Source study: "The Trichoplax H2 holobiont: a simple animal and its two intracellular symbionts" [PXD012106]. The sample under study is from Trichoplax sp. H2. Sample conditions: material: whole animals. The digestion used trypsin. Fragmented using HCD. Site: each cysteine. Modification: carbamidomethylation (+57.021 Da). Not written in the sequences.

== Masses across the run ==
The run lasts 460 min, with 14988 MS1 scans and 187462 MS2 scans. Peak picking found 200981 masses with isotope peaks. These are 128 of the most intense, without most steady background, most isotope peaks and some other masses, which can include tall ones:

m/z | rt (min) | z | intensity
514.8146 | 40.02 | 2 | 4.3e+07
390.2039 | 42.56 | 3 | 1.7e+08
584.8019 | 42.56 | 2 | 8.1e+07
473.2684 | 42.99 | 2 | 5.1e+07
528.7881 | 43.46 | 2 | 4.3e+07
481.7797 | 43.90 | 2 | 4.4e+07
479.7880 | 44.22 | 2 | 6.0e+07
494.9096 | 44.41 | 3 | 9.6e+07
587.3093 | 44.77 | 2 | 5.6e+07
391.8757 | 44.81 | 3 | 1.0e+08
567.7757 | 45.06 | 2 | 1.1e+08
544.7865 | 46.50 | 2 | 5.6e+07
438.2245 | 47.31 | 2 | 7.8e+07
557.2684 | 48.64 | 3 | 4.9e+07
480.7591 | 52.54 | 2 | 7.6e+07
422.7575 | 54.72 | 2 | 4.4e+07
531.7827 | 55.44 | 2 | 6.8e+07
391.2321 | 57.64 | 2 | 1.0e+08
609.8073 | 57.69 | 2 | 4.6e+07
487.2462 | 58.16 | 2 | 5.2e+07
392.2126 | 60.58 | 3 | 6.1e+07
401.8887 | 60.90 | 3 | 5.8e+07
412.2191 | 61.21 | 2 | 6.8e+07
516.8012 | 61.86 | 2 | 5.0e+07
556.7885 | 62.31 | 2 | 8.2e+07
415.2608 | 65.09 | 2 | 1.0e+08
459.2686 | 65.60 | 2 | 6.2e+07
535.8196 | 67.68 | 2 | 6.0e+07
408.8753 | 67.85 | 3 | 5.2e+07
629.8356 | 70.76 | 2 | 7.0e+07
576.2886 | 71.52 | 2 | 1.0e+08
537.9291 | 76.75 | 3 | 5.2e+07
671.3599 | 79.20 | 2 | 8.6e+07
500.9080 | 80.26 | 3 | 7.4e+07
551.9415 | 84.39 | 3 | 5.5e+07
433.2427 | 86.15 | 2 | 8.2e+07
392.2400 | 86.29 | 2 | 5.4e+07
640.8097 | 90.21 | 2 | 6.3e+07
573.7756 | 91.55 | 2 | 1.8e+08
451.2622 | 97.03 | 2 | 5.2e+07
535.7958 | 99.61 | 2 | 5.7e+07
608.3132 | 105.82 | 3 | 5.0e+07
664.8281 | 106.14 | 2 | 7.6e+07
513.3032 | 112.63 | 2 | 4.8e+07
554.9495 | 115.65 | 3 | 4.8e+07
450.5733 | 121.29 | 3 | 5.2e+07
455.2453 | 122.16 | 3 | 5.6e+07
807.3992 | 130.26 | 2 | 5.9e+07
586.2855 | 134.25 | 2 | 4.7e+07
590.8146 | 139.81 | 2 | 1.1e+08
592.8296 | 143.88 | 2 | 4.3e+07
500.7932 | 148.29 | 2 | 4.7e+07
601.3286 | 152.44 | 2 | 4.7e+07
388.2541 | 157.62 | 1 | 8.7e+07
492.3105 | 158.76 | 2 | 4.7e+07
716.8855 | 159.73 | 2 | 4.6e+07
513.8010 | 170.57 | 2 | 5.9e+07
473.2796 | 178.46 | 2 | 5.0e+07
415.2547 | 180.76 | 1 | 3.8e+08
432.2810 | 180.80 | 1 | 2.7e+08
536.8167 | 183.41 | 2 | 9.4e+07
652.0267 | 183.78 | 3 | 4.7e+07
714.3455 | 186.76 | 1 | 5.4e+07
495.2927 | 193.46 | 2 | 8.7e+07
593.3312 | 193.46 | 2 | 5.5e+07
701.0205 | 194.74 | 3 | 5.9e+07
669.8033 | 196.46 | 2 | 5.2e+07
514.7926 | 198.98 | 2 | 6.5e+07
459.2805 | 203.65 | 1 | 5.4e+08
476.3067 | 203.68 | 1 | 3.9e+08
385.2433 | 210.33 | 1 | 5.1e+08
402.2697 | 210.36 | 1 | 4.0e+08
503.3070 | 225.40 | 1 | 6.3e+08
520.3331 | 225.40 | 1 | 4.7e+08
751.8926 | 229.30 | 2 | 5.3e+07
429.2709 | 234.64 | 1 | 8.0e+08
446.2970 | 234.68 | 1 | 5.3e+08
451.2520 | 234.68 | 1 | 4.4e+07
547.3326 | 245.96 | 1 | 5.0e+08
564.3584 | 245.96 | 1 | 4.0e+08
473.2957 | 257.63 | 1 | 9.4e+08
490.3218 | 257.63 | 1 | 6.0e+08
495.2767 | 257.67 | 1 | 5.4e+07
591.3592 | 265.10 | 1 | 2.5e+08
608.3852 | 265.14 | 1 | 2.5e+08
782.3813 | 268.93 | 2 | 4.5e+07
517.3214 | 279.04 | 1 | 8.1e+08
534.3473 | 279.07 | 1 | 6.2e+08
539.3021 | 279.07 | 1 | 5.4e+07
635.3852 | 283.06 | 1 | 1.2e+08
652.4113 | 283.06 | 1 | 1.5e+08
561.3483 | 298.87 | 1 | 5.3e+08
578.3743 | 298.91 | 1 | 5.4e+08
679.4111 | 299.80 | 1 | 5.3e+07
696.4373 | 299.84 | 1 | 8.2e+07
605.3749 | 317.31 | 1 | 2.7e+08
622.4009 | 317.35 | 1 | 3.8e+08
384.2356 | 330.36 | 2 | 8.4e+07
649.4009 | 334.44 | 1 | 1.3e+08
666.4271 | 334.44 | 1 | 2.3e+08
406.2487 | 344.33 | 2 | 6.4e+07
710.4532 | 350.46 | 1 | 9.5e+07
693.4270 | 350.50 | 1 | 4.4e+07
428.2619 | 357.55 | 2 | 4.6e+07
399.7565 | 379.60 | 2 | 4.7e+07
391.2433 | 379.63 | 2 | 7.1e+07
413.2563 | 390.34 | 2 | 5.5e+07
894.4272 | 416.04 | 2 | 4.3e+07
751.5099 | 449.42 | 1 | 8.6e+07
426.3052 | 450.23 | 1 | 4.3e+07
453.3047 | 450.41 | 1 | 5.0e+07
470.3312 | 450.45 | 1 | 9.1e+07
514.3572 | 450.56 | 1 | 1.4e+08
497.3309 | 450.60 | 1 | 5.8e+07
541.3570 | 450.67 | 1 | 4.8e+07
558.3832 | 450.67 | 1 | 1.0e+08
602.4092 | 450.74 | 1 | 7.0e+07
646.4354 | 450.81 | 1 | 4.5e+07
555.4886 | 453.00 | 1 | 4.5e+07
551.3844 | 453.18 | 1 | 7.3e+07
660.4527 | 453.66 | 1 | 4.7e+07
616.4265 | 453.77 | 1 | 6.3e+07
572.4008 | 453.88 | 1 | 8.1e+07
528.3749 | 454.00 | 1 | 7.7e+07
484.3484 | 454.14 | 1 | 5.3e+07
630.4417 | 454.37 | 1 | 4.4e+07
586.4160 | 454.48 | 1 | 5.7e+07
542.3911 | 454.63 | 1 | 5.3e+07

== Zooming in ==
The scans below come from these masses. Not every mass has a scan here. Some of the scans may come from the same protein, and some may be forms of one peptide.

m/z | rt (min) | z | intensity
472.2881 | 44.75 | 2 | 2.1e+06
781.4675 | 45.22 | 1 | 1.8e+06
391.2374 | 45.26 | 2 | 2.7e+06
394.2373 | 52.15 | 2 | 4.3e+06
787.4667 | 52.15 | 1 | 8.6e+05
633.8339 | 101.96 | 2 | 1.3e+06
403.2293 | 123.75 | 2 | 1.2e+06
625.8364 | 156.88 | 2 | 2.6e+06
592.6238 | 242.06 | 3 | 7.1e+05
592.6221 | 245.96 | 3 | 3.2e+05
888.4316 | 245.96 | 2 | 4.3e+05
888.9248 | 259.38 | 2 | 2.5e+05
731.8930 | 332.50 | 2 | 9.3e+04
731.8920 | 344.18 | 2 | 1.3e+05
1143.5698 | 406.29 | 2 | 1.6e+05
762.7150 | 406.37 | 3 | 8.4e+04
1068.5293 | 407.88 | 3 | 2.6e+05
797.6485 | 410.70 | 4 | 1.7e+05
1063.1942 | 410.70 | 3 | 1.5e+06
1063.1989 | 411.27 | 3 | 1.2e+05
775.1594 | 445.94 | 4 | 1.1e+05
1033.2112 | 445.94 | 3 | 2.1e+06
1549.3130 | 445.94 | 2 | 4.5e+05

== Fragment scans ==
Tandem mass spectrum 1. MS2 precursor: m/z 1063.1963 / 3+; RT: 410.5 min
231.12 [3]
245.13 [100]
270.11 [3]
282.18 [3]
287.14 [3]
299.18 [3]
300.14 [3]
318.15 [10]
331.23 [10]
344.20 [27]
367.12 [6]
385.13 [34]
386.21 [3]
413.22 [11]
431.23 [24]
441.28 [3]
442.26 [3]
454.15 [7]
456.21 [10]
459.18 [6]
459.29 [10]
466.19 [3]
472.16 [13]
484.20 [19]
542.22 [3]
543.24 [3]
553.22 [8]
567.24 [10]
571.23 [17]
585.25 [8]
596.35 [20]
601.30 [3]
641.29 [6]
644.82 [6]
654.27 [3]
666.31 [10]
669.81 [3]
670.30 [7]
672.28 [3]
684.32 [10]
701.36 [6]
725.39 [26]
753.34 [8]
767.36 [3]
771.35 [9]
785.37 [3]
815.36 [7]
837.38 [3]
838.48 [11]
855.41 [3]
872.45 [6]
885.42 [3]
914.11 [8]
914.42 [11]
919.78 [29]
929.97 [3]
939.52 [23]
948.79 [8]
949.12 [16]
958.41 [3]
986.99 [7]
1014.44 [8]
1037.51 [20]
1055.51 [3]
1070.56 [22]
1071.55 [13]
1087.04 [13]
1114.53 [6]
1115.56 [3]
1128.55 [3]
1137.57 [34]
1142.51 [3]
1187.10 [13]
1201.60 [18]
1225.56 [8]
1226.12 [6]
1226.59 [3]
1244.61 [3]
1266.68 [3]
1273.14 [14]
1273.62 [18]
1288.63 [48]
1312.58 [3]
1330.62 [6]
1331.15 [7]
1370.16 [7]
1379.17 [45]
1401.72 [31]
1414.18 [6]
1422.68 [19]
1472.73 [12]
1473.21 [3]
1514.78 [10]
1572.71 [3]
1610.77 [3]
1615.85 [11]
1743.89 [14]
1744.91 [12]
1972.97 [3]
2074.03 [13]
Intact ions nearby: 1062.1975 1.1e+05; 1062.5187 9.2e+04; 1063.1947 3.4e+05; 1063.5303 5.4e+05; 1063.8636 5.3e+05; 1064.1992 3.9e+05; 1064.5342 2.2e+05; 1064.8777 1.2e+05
Best hit: IMVSPDGDVTVTNDGATILSMMTIEHQIAK
Probability correct: 99%
Other possibilities: n/a
Source protein: T-complex protein 1 subunit epsilon (TRIADDRAFT_37252, B3RQ14, Trichoplax adhaerens)
Labelled peaks: 331.23: y3 +IAK | 459.29: y4 +Q | 596.35: y5 +H | 725.39: y6 +E | 838.48: y7 +I | 939.52: y8 +T | 1070.56: y9 +M | 1201.60: y10 +M | 601.30: y10²⁺ | 1288.63: y11 +S | 644.82: y11²⁺ | 1401.72: y12 +L | 701.36: y12²⁺ | 1615.85: y14 +TI | 1743.89: y16 +GA | 872.45: y16²⁺ | 929.97: y17²⁺ +D | 1972.97: y18 +N | 986.99: y18²⁺ | 2074.03: y19 +T | 1037.51: y19²⁺ | 1087.04: y20²⁺ +V | 1137.57: y21²⁺ +T | 1187.10: y22²⁺ +V | 1244.61: y23²⁺ +D | 1273.14: y24²⁺ +G | 1330.62: y25²⁺ +D | 1379.17: y26²⁺ +P | 1422.68: y27²⁺ +S | 948.79: y27³⁺ | 245.13: b2 +IM | 344.20: b3 +V | 431.23: b4 +S | 815.36: b8 | 914.42: b9 +V | 1114.53: b11 +TV | 1572.71: b16 | 441.28: y4-H2O | 442.26: y4-NH3 | 1370.16: y26-H2O²⁺ | 1414.18: y27-NH3²⁺ | 413.22: b4-H2O | 231.12: int MV | 270.11: int PDG | 300.14: int MVS-H2O | 318.15: int MVS | 385.13: int PDGD | 484.20: int PDGDV | 585.25: int PDGDVT | 949.12: y27³⁺ M+1

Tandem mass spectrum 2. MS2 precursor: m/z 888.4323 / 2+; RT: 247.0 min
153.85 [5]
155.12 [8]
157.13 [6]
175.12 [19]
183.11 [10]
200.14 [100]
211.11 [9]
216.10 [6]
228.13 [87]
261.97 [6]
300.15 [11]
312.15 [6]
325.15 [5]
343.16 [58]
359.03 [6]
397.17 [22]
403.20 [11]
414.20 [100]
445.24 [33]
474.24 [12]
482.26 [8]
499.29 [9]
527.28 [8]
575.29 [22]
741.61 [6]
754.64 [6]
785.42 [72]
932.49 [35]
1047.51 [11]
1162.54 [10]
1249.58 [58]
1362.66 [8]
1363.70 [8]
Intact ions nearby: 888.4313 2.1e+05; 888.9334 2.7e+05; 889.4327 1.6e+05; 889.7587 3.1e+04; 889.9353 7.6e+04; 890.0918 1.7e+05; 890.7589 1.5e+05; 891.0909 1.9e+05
Best hit: NLDAISDDFPITANNR
Probability correct: 99%
Other possibilities: n/a
Source protein: T-complex protein 1 subunit epsilon (TRIADDRAFT_37252, B3RQ14, Trichoplax adhaerens)
Labelled peaks: 175.12: y1 +R | 403.20: y3 +NN | 474.24: y4 +A | 575.29: y5 +T | 785.42: y7 +PI | 932.49: y8 +F | 1047.51: y9 +D | 1249.58: y11 +SD | 1362.66: y12 +I | 228.13: b2 +NL | 343.16: b3 +D | 414.20: b4 +A | 527.28: b5 +I | 211.11: b2-NH3 | 325.15: b3-H2O | 397.17: b4-NH3 | 200.14: a2 | 499.29: a5 | 300.15: int LDA

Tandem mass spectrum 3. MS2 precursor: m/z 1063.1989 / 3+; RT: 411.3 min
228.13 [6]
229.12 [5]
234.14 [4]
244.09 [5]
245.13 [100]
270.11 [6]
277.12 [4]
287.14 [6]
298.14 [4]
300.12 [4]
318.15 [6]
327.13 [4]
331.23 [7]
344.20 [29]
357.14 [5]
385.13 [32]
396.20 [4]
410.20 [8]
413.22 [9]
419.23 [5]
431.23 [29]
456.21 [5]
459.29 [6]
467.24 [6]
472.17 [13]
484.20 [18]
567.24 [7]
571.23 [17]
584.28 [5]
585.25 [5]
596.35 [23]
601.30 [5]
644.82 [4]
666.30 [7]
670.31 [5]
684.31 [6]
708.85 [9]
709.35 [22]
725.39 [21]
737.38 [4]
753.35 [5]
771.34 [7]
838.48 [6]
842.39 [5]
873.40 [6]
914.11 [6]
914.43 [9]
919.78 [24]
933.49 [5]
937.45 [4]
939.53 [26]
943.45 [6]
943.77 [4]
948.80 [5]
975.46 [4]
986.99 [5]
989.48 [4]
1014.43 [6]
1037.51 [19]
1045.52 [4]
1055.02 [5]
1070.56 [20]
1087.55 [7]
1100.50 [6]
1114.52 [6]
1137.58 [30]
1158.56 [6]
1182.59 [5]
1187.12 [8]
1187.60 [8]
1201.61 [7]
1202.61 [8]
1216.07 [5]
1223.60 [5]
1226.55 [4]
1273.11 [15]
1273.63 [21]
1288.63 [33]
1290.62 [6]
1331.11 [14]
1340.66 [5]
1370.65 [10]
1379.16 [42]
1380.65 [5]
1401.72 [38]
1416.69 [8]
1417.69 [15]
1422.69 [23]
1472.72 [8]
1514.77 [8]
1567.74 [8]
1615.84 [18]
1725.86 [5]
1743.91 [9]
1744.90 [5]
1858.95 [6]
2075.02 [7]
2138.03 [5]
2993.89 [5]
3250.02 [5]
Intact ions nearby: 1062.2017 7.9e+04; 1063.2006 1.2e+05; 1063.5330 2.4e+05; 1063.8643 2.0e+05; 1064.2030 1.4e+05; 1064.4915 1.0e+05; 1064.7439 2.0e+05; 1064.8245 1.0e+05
Same precursor as scan 1. The peaks in common include that scan's y16, y18²⁺, y19²⁺, y21²⁺, y22²⁺, y26²⁺, y27²⁺ and y27³⁺.
Best hit: IMVSPDGDVTVTNDGATILSMMTIEHQIAK
Probability correct: 99%
Other possibilities: n/a
Source protein: T-complex protein 1 subunit epsilon (TRIADDRAFT_37252, B3RQ14, Trichoplax adhaerens)
Labelled peaks: 331.23: y3 +IAK | 459.29: y4 +Q | 596.35: y5 +H | 725.39: y6 +E | 838.48: y7 +I | 939.53: y8 +T | 1070.56: y9 +M | 1201.61: y10 +M | 601.30: y10²⁺ | 1288.63: y11 +S | 644.82: y11²⁺ | 1401.72: y12 +L | 1615.84: y14 +TI | 1743.91: y16 +GA | 1858.95: y17 +D | 986.99: y18²⁺ +N | 1037.51: y19²⁺ +T | 1137.58: y21²⁺ +TV | 1187.12: y22²⁺ +V | 1379.16: y26²⁺ | 1422.69: y27²⁺ +S | 948.80: y27³⁺ | 245.13: b2 +IM | 344.20: b3 +V | 431.23: b4 +S | 914.43: b9 | 1370.65: y26-NH3²⁺ | 413.22: b4-H2O | 244.09: int DGA | 270.11: int PDG | 300.12: int SPD | 318.15: int MVS | 385.13: int PDGD | 484.20: int PDGDV | 585.25: int PDGDVT | 1202.61: y10 M+1

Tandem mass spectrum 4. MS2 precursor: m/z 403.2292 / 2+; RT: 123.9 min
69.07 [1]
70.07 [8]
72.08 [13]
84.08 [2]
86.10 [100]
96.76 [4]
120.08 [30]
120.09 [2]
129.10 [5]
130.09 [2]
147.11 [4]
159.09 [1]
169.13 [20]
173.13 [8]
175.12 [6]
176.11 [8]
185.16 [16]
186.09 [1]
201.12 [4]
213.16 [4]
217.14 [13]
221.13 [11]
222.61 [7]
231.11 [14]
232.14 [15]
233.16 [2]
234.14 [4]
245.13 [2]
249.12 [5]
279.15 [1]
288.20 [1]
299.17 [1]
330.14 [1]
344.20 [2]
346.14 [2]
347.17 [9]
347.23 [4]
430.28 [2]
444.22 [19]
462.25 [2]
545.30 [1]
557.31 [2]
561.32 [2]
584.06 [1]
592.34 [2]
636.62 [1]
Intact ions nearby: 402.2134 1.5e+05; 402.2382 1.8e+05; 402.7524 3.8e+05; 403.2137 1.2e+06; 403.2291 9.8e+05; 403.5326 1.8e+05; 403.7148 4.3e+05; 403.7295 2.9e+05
Best hit: LMVDLSK
Probability correct: 75%
Other possibilities: n/a
Source protein: T-complex protein 1 subunit epsilon (TRIADDRAFT_37252, B3RQ14, Trichoplax adhaerens), if the peptide is right
Labelled peaks: 147.11: y1 +K | 234.14: y2 +S | 347.23: y3 +L | 462.25: y4 +D | 561.32: y5 +V | 245.13: b2 +LM | 344.20: b3 +V | 129.10: y1-H2O | 130.09: y1-NH3 | 217.14: a2 | 173.13: int LS-CO | 201.12: int LS | 346.14: int MVD | 72.08: V immonium | 84.08: K-NH3 immonium | 86.10: L/I immonium

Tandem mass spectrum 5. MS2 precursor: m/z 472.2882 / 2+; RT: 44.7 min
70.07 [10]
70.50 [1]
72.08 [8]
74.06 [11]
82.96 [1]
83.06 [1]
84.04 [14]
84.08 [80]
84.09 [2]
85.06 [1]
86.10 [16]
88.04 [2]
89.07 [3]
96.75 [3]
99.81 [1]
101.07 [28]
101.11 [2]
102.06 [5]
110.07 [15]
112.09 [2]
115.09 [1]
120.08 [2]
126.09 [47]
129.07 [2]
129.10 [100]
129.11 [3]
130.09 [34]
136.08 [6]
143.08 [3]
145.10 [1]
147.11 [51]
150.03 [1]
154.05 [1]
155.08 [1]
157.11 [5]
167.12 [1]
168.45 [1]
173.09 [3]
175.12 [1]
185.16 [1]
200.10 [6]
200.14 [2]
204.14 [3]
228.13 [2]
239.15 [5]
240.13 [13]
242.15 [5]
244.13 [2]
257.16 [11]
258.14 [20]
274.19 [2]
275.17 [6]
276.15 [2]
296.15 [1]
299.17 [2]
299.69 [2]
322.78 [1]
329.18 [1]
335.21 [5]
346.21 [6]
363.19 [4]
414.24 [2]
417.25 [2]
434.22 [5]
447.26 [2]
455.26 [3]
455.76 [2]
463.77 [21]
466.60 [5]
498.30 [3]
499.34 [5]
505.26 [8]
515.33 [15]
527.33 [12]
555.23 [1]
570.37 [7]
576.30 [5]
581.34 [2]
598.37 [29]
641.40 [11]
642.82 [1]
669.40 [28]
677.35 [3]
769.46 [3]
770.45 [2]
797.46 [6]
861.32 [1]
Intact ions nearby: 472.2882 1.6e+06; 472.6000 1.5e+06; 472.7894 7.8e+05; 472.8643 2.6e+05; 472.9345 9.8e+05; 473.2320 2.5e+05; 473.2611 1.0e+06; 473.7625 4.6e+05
Best hit: RLSGLAAQK
Probability correct: 99%
Other possibilities: n/a
Source protein: T-complex protein 1 subunit epsilon (TRIADDRAFT_37252, B3RQ14, Trichoplax adhaerens)
Labelled peaks: 147.11: y1 +K | 275.17: y2 +Q | 346.21: y3 +A | 417.25: y4 +A | 414.24: b4 | 527.33: b5 +L | 598.37: b6 +A | 299.69: b6²⁺ | 669.40: b7 +A | 335.21: b7²⁺ | 797.46: b8 +Q | 129.10: y1-H2O | 130.09: y1-NH3 | 257.16: y2-H2O | 258.14: y2-NH3 | 329.18: y3-NH3 | 769.46: y8-H2O | 581.34: b6-NH3 | 129.11: a1 | 499.34: a5 | 570.37: a6 | 641.40: a7 | 463.77: precursor-NH3²⁺ | 242.15: int GLA | 84.04: Q-NH3 immonium | 84.08: K-NH3 immonium | 86.10: L/I immonium | 101.07: Q immonium | 101.11: K immonium | 112.09: R-NH3 immonium

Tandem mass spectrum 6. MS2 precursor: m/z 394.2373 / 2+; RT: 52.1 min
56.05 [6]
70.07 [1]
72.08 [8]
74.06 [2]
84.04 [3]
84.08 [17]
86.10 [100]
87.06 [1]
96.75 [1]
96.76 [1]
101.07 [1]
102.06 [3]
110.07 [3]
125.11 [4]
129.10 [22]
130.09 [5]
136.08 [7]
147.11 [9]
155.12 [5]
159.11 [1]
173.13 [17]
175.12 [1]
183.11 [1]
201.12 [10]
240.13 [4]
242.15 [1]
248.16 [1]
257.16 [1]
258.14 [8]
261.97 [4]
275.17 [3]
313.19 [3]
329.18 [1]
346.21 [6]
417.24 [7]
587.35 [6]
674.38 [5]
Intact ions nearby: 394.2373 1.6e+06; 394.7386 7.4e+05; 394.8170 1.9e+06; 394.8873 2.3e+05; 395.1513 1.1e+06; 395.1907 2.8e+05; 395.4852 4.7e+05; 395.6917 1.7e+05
Against scan 5, this peptide measures about 156.10 Da lighter. Shared peaks include that scan's y1, y2, y3 and y4. Shifted by that mass: that scan's b4 to 258.14 (b3 here).
Best hit: LSGLAAQK
Probability correct: 99%
Other possibilities: n/a
Source protein: T-complex protein 1 subunit epsilon (TRIADDRAFT_37252, B3RQ14, Trichoplax adhaerens)
Labelled peaks: 147.11: y1 +K | 275.17: y2 +Q | 346.21: y3 +A | 417.24: y4 +A | 587.35: y6 +GL | 674.38: y7 +S | 201.12: b2 +LS | 258.14: b3 +G | 129.10: y1-H2O | 130.09: y1-NH3 | 257.16: y2-H2O | 329.18: y3-NH3 | 183.11: b2-H2O | 240.13: b3-H2O | 173.13: a2 | 242.15: int GLA | 313.19: int GLAA | 84.04: Q-NH3 immonium | 84.08: K-NH3 immonium | 86.10: L/I immonium | 101.07: Q immonium

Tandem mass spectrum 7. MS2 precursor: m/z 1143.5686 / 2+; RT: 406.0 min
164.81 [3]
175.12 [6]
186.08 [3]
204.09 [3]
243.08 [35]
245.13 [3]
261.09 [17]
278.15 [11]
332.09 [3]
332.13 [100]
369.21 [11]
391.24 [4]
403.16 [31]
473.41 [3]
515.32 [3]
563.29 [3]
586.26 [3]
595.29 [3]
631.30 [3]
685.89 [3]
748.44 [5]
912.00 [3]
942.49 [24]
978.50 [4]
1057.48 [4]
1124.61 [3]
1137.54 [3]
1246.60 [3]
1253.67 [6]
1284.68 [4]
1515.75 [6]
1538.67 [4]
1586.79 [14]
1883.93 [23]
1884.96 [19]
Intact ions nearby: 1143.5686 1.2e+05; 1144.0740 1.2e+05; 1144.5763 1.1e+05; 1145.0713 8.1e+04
Best hit: [Acetyl]-SMAAPSLAFDEYGRPFIIMK
Probability correct: 99%
Other possibilities: n/a
Source protein: T-complex protein 1 subunit epsilon (TRIADDRAFT_37252, B3RQ14, Trichoplax adhaerens)
Labelled peaks: 278.15: y2 +MK | 391.24: y3 +I | 748.44: y6 +PFI | 1124.61: y9 +YGR | 1253.67: y10 +E | 1515.75: y12 +FD | 1586.79: y13 +A | 942.49: y16²⁺ +PSL | 261.09: b2 +[Acetyl]-SM | 332.13: b3 +A | 403.16: b4 +A | 1538.67: b14 | 243.08: b2-H2O | 245.13: int IM | 369.21: int APSL | 631.30: int PSLAFD

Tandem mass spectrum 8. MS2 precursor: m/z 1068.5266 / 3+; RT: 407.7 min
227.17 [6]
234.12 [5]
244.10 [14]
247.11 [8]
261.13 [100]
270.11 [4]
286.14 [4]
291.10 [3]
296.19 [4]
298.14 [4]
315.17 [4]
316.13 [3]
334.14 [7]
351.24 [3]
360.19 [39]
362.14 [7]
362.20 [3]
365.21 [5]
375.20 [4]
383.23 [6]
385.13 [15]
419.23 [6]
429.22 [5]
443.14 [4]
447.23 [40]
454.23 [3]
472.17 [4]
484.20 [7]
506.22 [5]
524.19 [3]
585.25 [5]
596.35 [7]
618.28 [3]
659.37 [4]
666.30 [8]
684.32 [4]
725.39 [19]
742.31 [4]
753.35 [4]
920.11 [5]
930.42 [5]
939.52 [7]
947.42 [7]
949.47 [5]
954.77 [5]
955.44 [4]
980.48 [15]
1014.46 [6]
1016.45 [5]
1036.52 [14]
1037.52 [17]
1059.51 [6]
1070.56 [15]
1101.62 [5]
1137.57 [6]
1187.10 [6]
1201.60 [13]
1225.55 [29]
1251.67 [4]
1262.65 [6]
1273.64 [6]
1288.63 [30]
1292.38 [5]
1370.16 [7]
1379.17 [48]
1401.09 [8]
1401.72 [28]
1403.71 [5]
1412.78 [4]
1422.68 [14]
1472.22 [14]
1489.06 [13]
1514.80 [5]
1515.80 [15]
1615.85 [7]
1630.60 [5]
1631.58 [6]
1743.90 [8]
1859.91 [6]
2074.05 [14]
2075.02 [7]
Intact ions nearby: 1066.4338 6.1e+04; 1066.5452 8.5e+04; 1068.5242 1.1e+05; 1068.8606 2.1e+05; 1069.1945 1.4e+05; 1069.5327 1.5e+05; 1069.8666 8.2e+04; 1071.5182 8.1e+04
Compared with scan 3, the neutral mass is about 15.98 Da heavier. The peaks in common include that scan's y12, y14, y16, y19²⁺, y21²⁺, y22²⁺, y26²⁺ and y27²⁺. Moved by the same mass: that scan's b4 to 447.23, b9 to 930.42.
Best hit: IM[Oxidation]VSPDGDVTVTNDGATILSMMTIEHQIAK
Probability correct: 99%
Other possibilities: n/a
Source protein: T-complex protein 1 subunit epsilon (TRIADDRAFT_37252, B3RQ14, Trichoplax adhaerens)
Labelled peaks: 596.35: y5 | 725.39: y6 +E | 939.52: y8 +TI | 1070.56: y9 +M | 1201.60: y10 +M | 1288.63: y11 +S | 1401.72: y12 +L | 1514.80: y13 +I | 1615.85: y14 +T | 1743.90: y16 +GA | 2074.05: y19 +TND | 1037.52: y19²⁺ | 1137.57: y21²⁺ +TV | 1187.10: y22²⁺ +V | 1379.17: y26²⁺ | 1422.68: y27²⁺ +S | 1472.22: y28²⁺ +V | 261.13: b2 +IM[Oxidation] | 360.19: b3 +V | 447.23: b4 +S | 930.42: b9 | 1370.16: y26-H2O²⁺ | 296.19: b3-CH4SO | 383.23: b4-CH4SO | 429.22: b4-H2O | 419.23: a4 | 227.17: int IL | 247.11: int M[Oxidation]V | 270.11: int PDG | 315.17: int VTN | 316.13: int M[Oxidation]VS-H2O | 334.14: int M[Oxidation]VS | 385.13: int PDGD | 484.20: int PDGDV | 585.25: int PDGDVT

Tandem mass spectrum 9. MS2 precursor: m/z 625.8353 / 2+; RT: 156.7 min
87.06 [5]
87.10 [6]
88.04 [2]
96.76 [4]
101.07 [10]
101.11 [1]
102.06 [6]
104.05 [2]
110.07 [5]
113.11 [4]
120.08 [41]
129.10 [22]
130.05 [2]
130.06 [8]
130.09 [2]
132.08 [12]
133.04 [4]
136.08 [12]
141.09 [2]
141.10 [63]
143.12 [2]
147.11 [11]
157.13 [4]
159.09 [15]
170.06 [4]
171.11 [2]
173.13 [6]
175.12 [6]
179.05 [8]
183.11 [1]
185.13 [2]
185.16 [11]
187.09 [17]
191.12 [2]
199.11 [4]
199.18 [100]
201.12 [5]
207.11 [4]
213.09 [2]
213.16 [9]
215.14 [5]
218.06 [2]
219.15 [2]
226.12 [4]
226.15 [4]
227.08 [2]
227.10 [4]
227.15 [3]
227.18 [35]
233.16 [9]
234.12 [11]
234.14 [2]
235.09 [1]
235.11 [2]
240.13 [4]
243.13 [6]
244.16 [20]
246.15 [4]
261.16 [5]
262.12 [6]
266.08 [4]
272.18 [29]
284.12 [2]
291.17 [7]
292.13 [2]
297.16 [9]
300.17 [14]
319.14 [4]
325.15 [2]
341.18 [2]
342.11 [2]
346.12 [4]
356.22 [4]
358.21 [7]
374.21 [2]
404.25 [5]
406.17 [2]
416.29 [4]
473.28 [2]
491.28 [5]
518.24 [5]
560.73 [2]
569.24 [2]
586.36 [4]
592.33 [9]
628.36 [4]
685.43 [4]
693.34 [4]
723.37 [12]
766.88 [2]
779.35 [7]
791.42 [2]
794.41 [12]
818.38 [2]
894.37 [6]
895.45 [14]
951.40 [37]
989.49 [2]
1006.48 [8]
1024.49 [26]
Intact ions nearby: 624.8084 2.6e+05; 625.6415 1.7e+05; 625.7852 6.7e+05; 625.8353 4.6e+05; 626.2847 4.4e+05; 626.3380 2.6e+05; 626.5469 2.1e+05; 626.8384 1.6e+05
Best hit: LIETAMTSLGSK
Probability correct: 99%
Other possibilities: n/a
Source protein: T-complex protein 1 subunit epsilon (TRIADDRAFT_37252, B3RQ14, Trichoplax adhaerens)
Labelled peaks: 147.11: y1 +K | 234.14: y2 +S | 291.17: y3 +G | 404.25: y4 +L | 491.28: y5 +S | 592.33: y6 +T | 723.37: y7 +M | 794.41: y8 +A | 895.45: y9 +T | 1024.49: y10 +E | 227.18: b2 +LI | 356.22: b3 +E | 129.10: y1-H2O | 130.09: y1-NH3 | 1006.48: y10-H2O | 199.18: a2 | 101.11: K immonium | 102.06: E immonium | 104.05: M immonium
Probably co-isolated: LWGDNFCNPK, charge 2, m/z 625.78; its peaks: 244.16: y2 | 300.17: b2 | 358.21: y3 | 518.24: y4 | 779.35: y6 | 951.40: y8

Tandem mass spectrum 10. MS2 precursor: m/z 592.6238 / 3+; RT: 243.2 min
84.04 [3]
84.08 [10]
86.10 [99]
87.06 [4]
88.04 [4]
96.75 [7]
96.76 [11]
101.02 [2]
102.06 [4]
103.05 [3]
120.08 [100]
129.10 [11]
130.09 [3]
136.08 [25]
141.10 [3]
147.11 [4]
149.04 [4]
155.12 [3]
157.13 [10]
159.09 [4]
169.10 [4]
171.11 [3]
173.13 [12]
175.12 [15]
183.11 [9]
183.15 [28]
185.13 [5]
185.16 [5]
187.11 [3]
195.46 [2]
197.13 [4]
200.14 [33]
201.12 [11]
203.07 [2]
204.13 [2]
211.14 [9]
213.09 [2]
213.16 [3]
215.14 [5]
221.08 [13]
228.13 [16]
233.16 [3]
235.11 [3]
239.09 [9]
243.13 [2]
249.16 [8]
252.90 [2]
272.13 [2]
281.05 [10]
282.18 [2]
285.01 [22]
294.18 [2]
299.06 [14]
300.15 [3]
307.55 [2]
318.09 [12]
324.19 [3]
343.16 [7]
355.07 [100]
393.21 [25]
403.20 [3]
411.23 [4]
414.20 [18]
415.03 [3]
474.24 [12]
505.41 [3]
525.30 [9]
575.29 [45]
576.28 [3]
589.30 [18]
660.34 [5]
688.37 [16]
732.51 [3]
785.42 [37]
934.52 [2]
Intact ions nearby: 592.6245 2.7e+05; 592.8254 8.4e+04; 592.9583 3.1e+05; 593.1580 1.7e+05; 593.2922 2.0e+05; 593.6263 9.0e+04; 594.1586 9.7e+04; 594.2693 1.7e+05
Same neutral mass as scan 2, at another charge, but 4 min earlier. Recurring here: scan 2's b2, b3, b4, y1, y3, y4, y5 and y7.
Best hit: NLDAISDDFPITANNR
Probability correct: 99%
Other possibilities: n/a
Source protein: T-complex protein 1 subunit epsilon (TRIADDRAFT_37252, B3RQ14, Trichoplax adhaerens)
Labelled peaks: 175.12: y1 +R | 403.20: y3 +NN | 474.24: y4 +A | 575.29: y5 +T | 688.37: y6 +I | 785.42: y7 +P | 393.21: y7²⁺ | 228.13: b2 +NL | 343.16: b3 +D | 414.20: b4 +A | 272.13: y2-NH3 | 87.06: a1 | 200.14: a2 | 157.13: int AI-CO | 173.13: int IS-CO | 183.11: int IS-H2O | 183.15: int PI-CO | 185.13: int AI | 197.13: int IT-H2O | 201.12: int IS | 203.07: int SD | 211.14: int PI | 215.14: int IT | 300.15: int LDA | 318.09: int SDD | 86.10: L/I immonium | 88.04: D immonium | 120.08: F immonium

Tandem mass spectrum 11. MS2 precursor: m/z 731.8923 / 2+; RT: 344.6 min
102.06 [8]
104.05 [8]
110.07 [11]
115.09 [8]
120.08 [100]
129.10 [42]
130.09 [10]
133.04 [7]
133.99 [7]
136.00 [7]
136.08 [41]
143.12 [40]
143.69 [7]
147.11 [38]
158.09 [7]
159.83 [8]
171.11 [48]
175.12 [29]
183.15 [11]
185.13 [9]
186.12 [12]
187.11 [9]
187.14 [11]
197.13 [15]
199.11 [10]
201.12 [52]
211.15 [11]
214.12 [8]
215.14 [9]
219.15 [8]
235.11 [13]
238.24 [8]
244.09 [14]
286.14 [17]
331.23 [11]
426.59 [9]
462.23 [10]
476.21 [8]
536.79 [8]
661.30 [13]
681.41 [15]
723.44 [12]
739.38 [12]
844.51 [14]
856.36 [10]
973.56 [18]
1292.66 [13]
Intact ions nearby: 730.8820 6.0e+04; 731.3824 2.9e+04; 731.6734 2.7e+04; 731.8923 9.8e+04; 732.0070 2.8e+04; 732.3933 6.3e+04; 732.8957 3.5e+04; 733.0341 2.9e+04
Best hit: VADGFEIASEIALK
Probability correct: 90%
Other possibilities: n/a
Source protein: T-complex protein 1 subunit epsilon (TRIADDRAFT_37252, B3RQ14, Trichoplax adhaerens)
Labelled peaks: 147.11: y1 +K | 331.23: y3 +AL | 844.51: y8 | 973.56: y9 +E | 171.11: b2 +VA | 286.14: b3 +D | 129.10: y1-H2O | 130.09: y1-NH3 | 143.12: a2 | 244.09: int ADG | 102.06: E immonium | 120.08: F immonium

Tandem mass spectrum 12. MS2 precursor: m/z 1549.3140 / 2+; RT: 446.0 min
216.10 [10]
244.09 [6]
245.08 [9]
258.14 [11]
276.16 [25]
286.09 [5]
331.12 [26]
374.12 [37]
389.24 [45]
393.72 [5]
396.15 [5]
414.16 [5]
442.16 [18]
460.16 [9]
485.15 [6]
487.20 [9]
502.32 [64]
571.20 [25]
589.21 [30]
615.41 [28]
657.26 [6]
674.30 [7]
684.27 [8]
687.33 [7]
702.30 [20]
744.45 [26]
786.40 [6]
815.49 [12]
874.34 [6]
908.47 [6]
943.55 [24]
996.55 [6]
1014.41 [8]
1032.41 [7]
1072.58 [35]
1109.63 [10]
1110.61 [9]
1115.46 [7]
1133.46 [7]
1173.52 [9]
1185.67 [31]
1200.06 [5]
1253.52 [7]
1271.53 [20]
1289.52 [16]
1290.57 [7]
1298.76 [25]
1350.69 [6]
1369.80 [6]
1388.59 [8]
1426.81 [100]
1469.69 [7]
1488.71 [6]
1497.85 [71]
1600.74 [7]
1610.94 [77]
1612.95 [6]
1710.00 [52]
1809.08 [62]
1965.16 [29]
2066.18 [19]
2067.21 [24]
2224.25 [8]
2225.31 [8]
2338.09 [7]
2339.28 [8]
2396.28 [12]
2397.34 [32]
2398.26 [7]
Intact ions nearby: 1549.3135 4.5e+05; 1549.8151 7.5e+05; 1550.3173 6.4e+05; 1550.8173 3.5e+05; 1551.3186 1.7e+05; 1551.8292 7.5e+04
Best hit: SQDEEIGDGTTGVVVLAGALLEQAEILLEK
Probability correct: 99%
Other possibilities: n/a
Source protein: T-complex protein 1 subunit epsilon (TRIADDRAFT_37252, B3RQ14, Trichoplax adhaerens)
Labelled peaks: 276.16: y2 +EK | 389.24: y3 +L | 502.32: y4 +L | 615.41: y5 +I | 744.45: y6 +E | 815.49: y7 +A | 943.55: y8 +Q | 1072.58: y9 +E | 1185.67: y10 +L | 1298.76: y11 +L | 1369.80: y12 +A | 1426.81: y13 +G | 1497.85: y14 +A | 1610.94: y15 +L | 1710.00: y16 +V | 1809.08: y17 +V | 1965.16: y19 +GV | 216.10: b2 +SQ | 331.12: b3 +D | 460.16: b4 +E | 589.21: b5 +E | 702.30: b6 +I | 874.34: b8 +GD | 1032.41: b10 +GT | 1133.46: b11 +T | 258.14: y2-H2O | 442.16: b4-H2O | 571.20: b5-H2O | 1115.46: b11-H2O | 1271.53: b13-H2O | 1469.69: b15-H2O | 674.30: a6 | 244.09: int QD | 245.08: int DE | 374.12: int DEE | 487.20: int DEEI

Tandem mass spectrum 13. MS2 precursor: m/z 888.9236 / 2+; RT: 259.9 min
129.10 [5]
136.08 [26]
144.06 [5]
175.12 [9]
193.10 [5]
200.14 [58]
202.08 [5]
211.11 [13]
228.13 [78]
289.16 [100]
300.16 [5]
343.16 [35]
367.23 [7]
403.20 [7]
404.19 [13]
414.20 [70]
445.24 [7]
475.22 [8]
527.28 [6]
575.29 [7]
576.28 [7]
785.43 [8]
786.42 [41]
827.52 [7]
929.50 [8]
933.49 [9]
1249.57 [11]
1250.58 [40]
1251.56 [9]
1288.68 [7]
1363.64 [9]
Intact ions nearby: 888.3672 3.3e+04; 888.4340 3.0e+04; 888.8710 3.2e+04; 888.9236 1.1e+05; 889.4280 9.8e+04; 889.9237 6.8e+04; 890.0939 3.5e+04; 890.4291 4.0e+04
Compared with scan 2, this peptide measures about 0.98 Da heavier. Shared peaks include that scan's b2, b3, b4, b5 and y1. Moved by the same mass: that scan's y3 to 404.19, y4 to 475.22, y5 to 576.28, y7 to 786.42, y8 to 933.49.
Best hit: NLDAISDDFPITAN[Deamidated]NR
Probability correct: 95%
Other possibilities: n/a
Source protein: T-complex protein 1 subunit epsilon (TRIADDRAFT_37252, B3RQ14, Trichoplax adhaerens)
Labelled peaks: 175.12: y1 +R | 289.16: y2 +N | 404.19: y3 +N[Deamidated] | 475.22: y4 +A | 576.28: y5 +T | 786.42: y7 +PI | 933.49: y8 +F | 1363.64: y12 | 228.13: b2 +NL | 343.16: b3 +D | 414.20: b4 +A | 527.28: b5 +I | 211.11: b2-NH3 | 200.14: a2 | 300.16: int LDA

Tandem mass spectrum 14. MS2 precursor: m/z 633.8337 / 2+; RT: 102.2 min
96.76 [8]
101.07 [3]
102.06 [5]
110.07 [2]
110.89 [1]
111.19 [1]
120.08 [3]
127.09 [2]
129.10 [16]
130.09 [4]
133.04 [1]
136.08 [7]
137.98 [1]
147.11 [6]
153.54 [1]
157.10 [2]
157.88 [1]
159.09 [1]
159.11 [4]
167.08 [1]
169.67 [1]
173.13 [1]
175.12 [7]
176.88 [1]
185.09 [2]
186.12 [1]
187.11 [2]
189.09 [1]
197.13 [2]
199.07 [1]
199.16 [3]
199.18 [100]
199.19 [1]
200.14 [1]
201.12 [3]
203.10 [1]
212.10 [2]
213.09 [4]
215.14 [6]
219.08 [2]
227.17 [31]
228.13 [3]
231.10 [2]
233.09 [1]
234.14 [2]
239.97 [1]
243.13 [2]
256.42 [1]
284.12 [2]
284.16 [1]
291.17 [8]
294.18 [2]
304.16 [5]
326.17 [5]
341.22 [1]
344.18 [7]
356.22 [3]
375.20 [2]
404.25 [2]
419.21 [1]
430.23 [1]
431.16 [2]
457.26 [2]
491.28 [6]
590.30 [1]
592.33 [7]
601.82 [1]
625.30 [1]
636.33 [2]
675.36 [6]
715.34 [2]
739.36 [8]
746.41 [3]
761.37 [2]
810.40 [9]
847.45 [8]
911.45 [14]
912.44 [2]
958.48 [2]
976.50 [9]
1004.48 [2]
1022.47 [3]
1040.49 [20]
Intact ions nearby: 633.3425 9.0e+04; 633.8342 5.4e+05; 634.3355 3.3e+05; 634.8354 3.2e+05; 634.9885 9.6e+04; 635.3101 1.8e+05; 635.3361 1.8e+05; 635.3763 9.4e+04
Compared with scan 9, this peptide measures about 16.00 Da heavier. The peaks in common include scan 9's b2, b3, y1, y2, y3, y4, y5 and y6. Moved by the same mass: scan 9's y7 to 739.36, y8 to 810.40, y9 to 911.45, y10 to 1040.49.
Best hit: LIETAM[Oxidation]TSLGSK
Probability correct: 99%
Other possibilities: n/a
Source protein: T-complex protein 1 subunit epsilon (TRIADDRAFT_37252, B3RQ14, Trichoplax adhaerens)
Labelled peaks: 147.11: y1 +K | 234.14: y2 +S | 291.17: y3 +G | 404.25: y4 +L | 491.28: y5 +S | 592.33: y6 +T | 739.36: y7 +M[Oxidation] | 810.40: y8 +A | 911.45: y9 +T | 1040.49: y10 +E | 227.17: b2 +LI | 356.22: b3 +E | 457.26: b4 +T | 976.50: b9 | 129.10: y1-H2O | 130.09: y1-NH3 | 675.36: y7-CH4SO | 746.41: y8-CH4SO | 847.45: y9-CH4SO | 1022.47: y10-H2O | 958.48: b9-H2O | 199.18: a2 | 173.13: int SL-CO | 189.09: int TS | 201.12: int SL | 203.10: int ET-CO | 213.09: int ET-H2O | 215.14: int IE-CO | 219.08: int AM[Oxidation] | 231.10: int ET | 243.13: int IE | 326.17: int IET-H2O | 344.18: int IET | 102.06: E immonium

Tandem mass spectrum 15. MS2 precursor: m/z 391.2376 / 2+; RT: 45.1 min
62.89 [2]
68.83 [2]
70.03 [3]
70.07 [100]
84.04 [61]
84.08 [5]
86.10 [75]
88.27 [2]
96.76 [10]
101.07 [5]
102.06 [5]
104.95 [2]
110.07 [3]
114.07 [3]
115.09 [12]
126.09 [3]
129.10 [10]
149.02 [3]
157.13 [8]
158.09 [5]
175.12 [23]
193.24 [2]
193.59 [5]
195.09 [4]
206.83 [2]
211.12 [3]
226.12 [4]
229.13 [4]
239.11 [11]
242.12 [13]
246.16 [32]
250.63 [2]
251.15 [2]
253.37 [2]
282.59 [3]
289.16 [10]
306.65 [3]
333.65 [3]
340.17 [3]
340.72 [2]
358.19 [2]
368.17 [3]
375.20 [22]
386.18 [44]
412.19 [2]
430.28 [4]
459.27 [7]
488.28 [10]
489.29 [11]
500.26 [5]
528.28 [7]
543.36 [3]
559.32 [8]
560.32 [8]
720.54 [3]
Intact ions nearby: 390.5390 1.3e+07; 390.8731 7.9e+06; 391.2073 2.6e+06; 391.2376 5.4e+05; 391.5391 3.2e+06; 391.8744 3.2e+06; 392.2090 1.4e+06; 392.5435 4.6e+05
Best hit: THILAAR
Probability correct: 99%
Other possibilities: n/a
Source protein: T-complex protein 1 subunit epsilon (TRIADDRAFT_37252, B3RQ14, Trichoplax adhaerens)
Labelled peaks: 175.12: y1 +R | 246.16: y2 +A | 430.28: y4 +LA | 543.36: y5 +I | 340.72: y6²⁺ +H | 239.11: b2 +TH | 158.09: y1-NH3 | 229.13: y2-NH3 | 211.12: a2 | 86.10: L/I immonium | 110.07: H immonium
Probably co-isolated: GRGDPQALEAR, charge 3, m/z 390.54; its peaks: 375.20: y3 | 386.18: b4 | 488.28: y4 | 559.32: y5

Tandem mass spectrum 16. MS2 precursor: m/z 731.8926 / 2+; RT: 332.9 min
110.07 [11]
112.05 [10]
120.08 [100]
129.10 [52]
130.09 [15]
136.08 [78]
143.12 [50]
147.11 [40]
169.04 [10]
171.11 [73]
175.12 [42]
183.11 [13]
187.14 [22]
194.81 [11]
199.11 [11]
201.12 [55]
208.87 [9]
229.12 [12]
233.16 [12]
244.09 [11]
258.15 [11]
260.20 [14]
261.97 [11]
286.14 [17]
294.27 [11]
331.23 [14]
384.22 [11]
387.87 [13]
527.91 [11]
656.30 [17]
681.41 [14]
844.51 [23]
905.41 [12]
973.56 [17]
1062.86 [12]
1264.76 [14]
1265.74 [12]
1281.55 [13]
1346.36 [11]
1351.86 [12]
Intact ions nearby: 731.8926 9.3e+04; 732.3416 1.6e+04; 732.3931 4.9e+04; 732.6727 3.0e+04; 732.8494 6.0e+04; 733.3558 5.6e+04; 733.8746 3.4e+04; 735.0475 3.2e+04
The same precursor as scan 11, but 12 min earlier. Recurring here: that scan's b2, b3, y1, y3, y8 and y9.
Best hit: VADGFEIASEIALK
Probability correct: 99%
Other possibilities: n/a
Source protein: T-complex protein 1 subunit epsilon (TRIADDRAFT_37252, B3RQ14, Trichoplax adhaerens)
Labelled peaks: 147.11: y1 +K | 260.20: y2 +L | 331.23: y3 +A | 844.51: y8 | 973.56: y9 +E | 171.11: b2 +VA | 286.14: b3 +D | 129.10: y1-H2O | 130.09: y1-NH3 | 143.12: a2 | 258.15: a3 | 244.09: int ADG | 120.08: F immonium

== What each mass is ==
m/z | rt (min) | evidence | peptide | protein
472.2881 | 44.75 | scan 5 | RLSGLAAQK | T-complex protein 1 subunit epsilon (B3RQ14)
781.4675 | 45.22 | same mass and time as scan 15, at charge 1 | THILAAR | T-complex protein 1 subunit epsilon (B3RQ14)
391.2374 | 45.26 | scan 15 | THILAAR | T-complex protein 1 subunit epsilon (B3RQ14)
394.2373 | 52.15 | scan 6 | LSGLAAQK | T-complex protein 1 subunit epsilon (B3RQ14)
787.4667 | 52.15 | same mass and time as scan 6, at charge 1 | LSGLAAQK | T-complex protein 1 subunit epsilon (B3RQ14)
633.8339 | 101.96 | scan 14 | LIETAM[Oxidation]TSLGSK | T-complex protein 1 subunit epsilon (B3RQ14)
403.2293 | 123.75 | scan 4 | LMVDLSK (uncertain) | T-complex protein 1 subunit epsilon (B3RQ14), if the peptide is right
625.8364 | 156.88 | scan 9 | LIETAMTSLGSK | T-complex protein 1 subunit epsilon (B3RQ14)
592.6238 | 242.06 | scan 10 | NLDAISDDFPITANNR | T-complex protein 1 subunit epsilon (B3RQ14)
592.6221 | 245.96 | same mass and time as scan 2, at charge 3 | NLDAISDDFPITANNR | T-complex protein 1 subunit epsilon (B3RQ14)
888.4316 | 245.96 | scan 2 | NLDAISDDFPITANNR | T-complex protein 1 subunit epsilon (B3RQ14)
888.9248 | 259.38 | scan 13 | NLDAISDDFPITAN[Deamidated]NR | T-complex protein 1 subunit epsilon (B3RQ14)
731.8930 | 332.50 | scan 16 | VADGFEIASEIALK | T-complex protein 1 subunit epsilon (B3RQ14)
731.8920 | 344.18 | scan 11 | VADGFEIASEIALK | T-complex protein 1 subunit epsilon (B3RQ14)
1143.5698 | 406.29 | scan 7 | [Acetyl]-SMAAPSLAFDEYGRPFIIMK | T-complex protein 1 subunit epsilon (B3RQ14)
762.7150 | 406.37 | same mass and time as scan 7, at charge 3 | [Acetyl]-SMAAPSLAFDEYGRPFIIMK | T-complex protein 1 subunit epsilon (B3RQ14)
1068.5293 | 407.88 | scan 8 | IM[Oxidation]VSPDGDVTVTNDGATILSMMTIEHQIAK | T-complex protein 1 subunit epsilon (B3RQ14)
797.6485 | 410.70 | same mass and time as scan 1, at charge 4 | IMVSPDGDVTVTNDGATILSMMTIEHQIAK | T-complex protein 1 subunit epsilon (B3RQ14)
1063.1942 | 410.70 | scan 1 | IMVSPDGDVTVTNDGATILSMMTIEHQIAK | T-complex protein 1 subunit epsilon (B3RQ14)
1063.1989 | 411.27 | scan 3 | IMVSPDGDVTVTNDGATILSMMTIEHQIAK | T-complex protein 1 subunit epsilon (B3RQ14)
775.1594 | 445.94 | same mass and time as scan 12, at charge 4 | SQDEEIGDGTTGVVVLAGALLEQAEILLEK | T-complex protein 1 subunit epsilon (B3RQ14)
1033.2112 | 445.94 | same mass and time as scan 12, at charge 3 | SQDEEIGDGTTGVVVLAGALLEQAEILLEK | T-complex protein 1 subunit epsilon (B3RQ14)
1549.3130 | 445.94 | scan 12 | SQDEEIGDGTTGVVVLAGALLEQAEILLEK | T-complex protein 1 subunit epsilon (B3RQ14)

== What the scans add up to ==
- Scans 1, 2, 3, 5, 6, 7, 8, 9, 10, 11, 12, 13, 14, 15 and 16: 9 peptides of T-complex protein 1 subunit epsilon (TRIADDRAFT_37252, B3RQ14, Trichoplax adhaerens). These scans cover residues 2-21, 28-43, 61-90, 98-127, 134-163 and 166-177 of its 542 residues. Scan 4 may belong here too.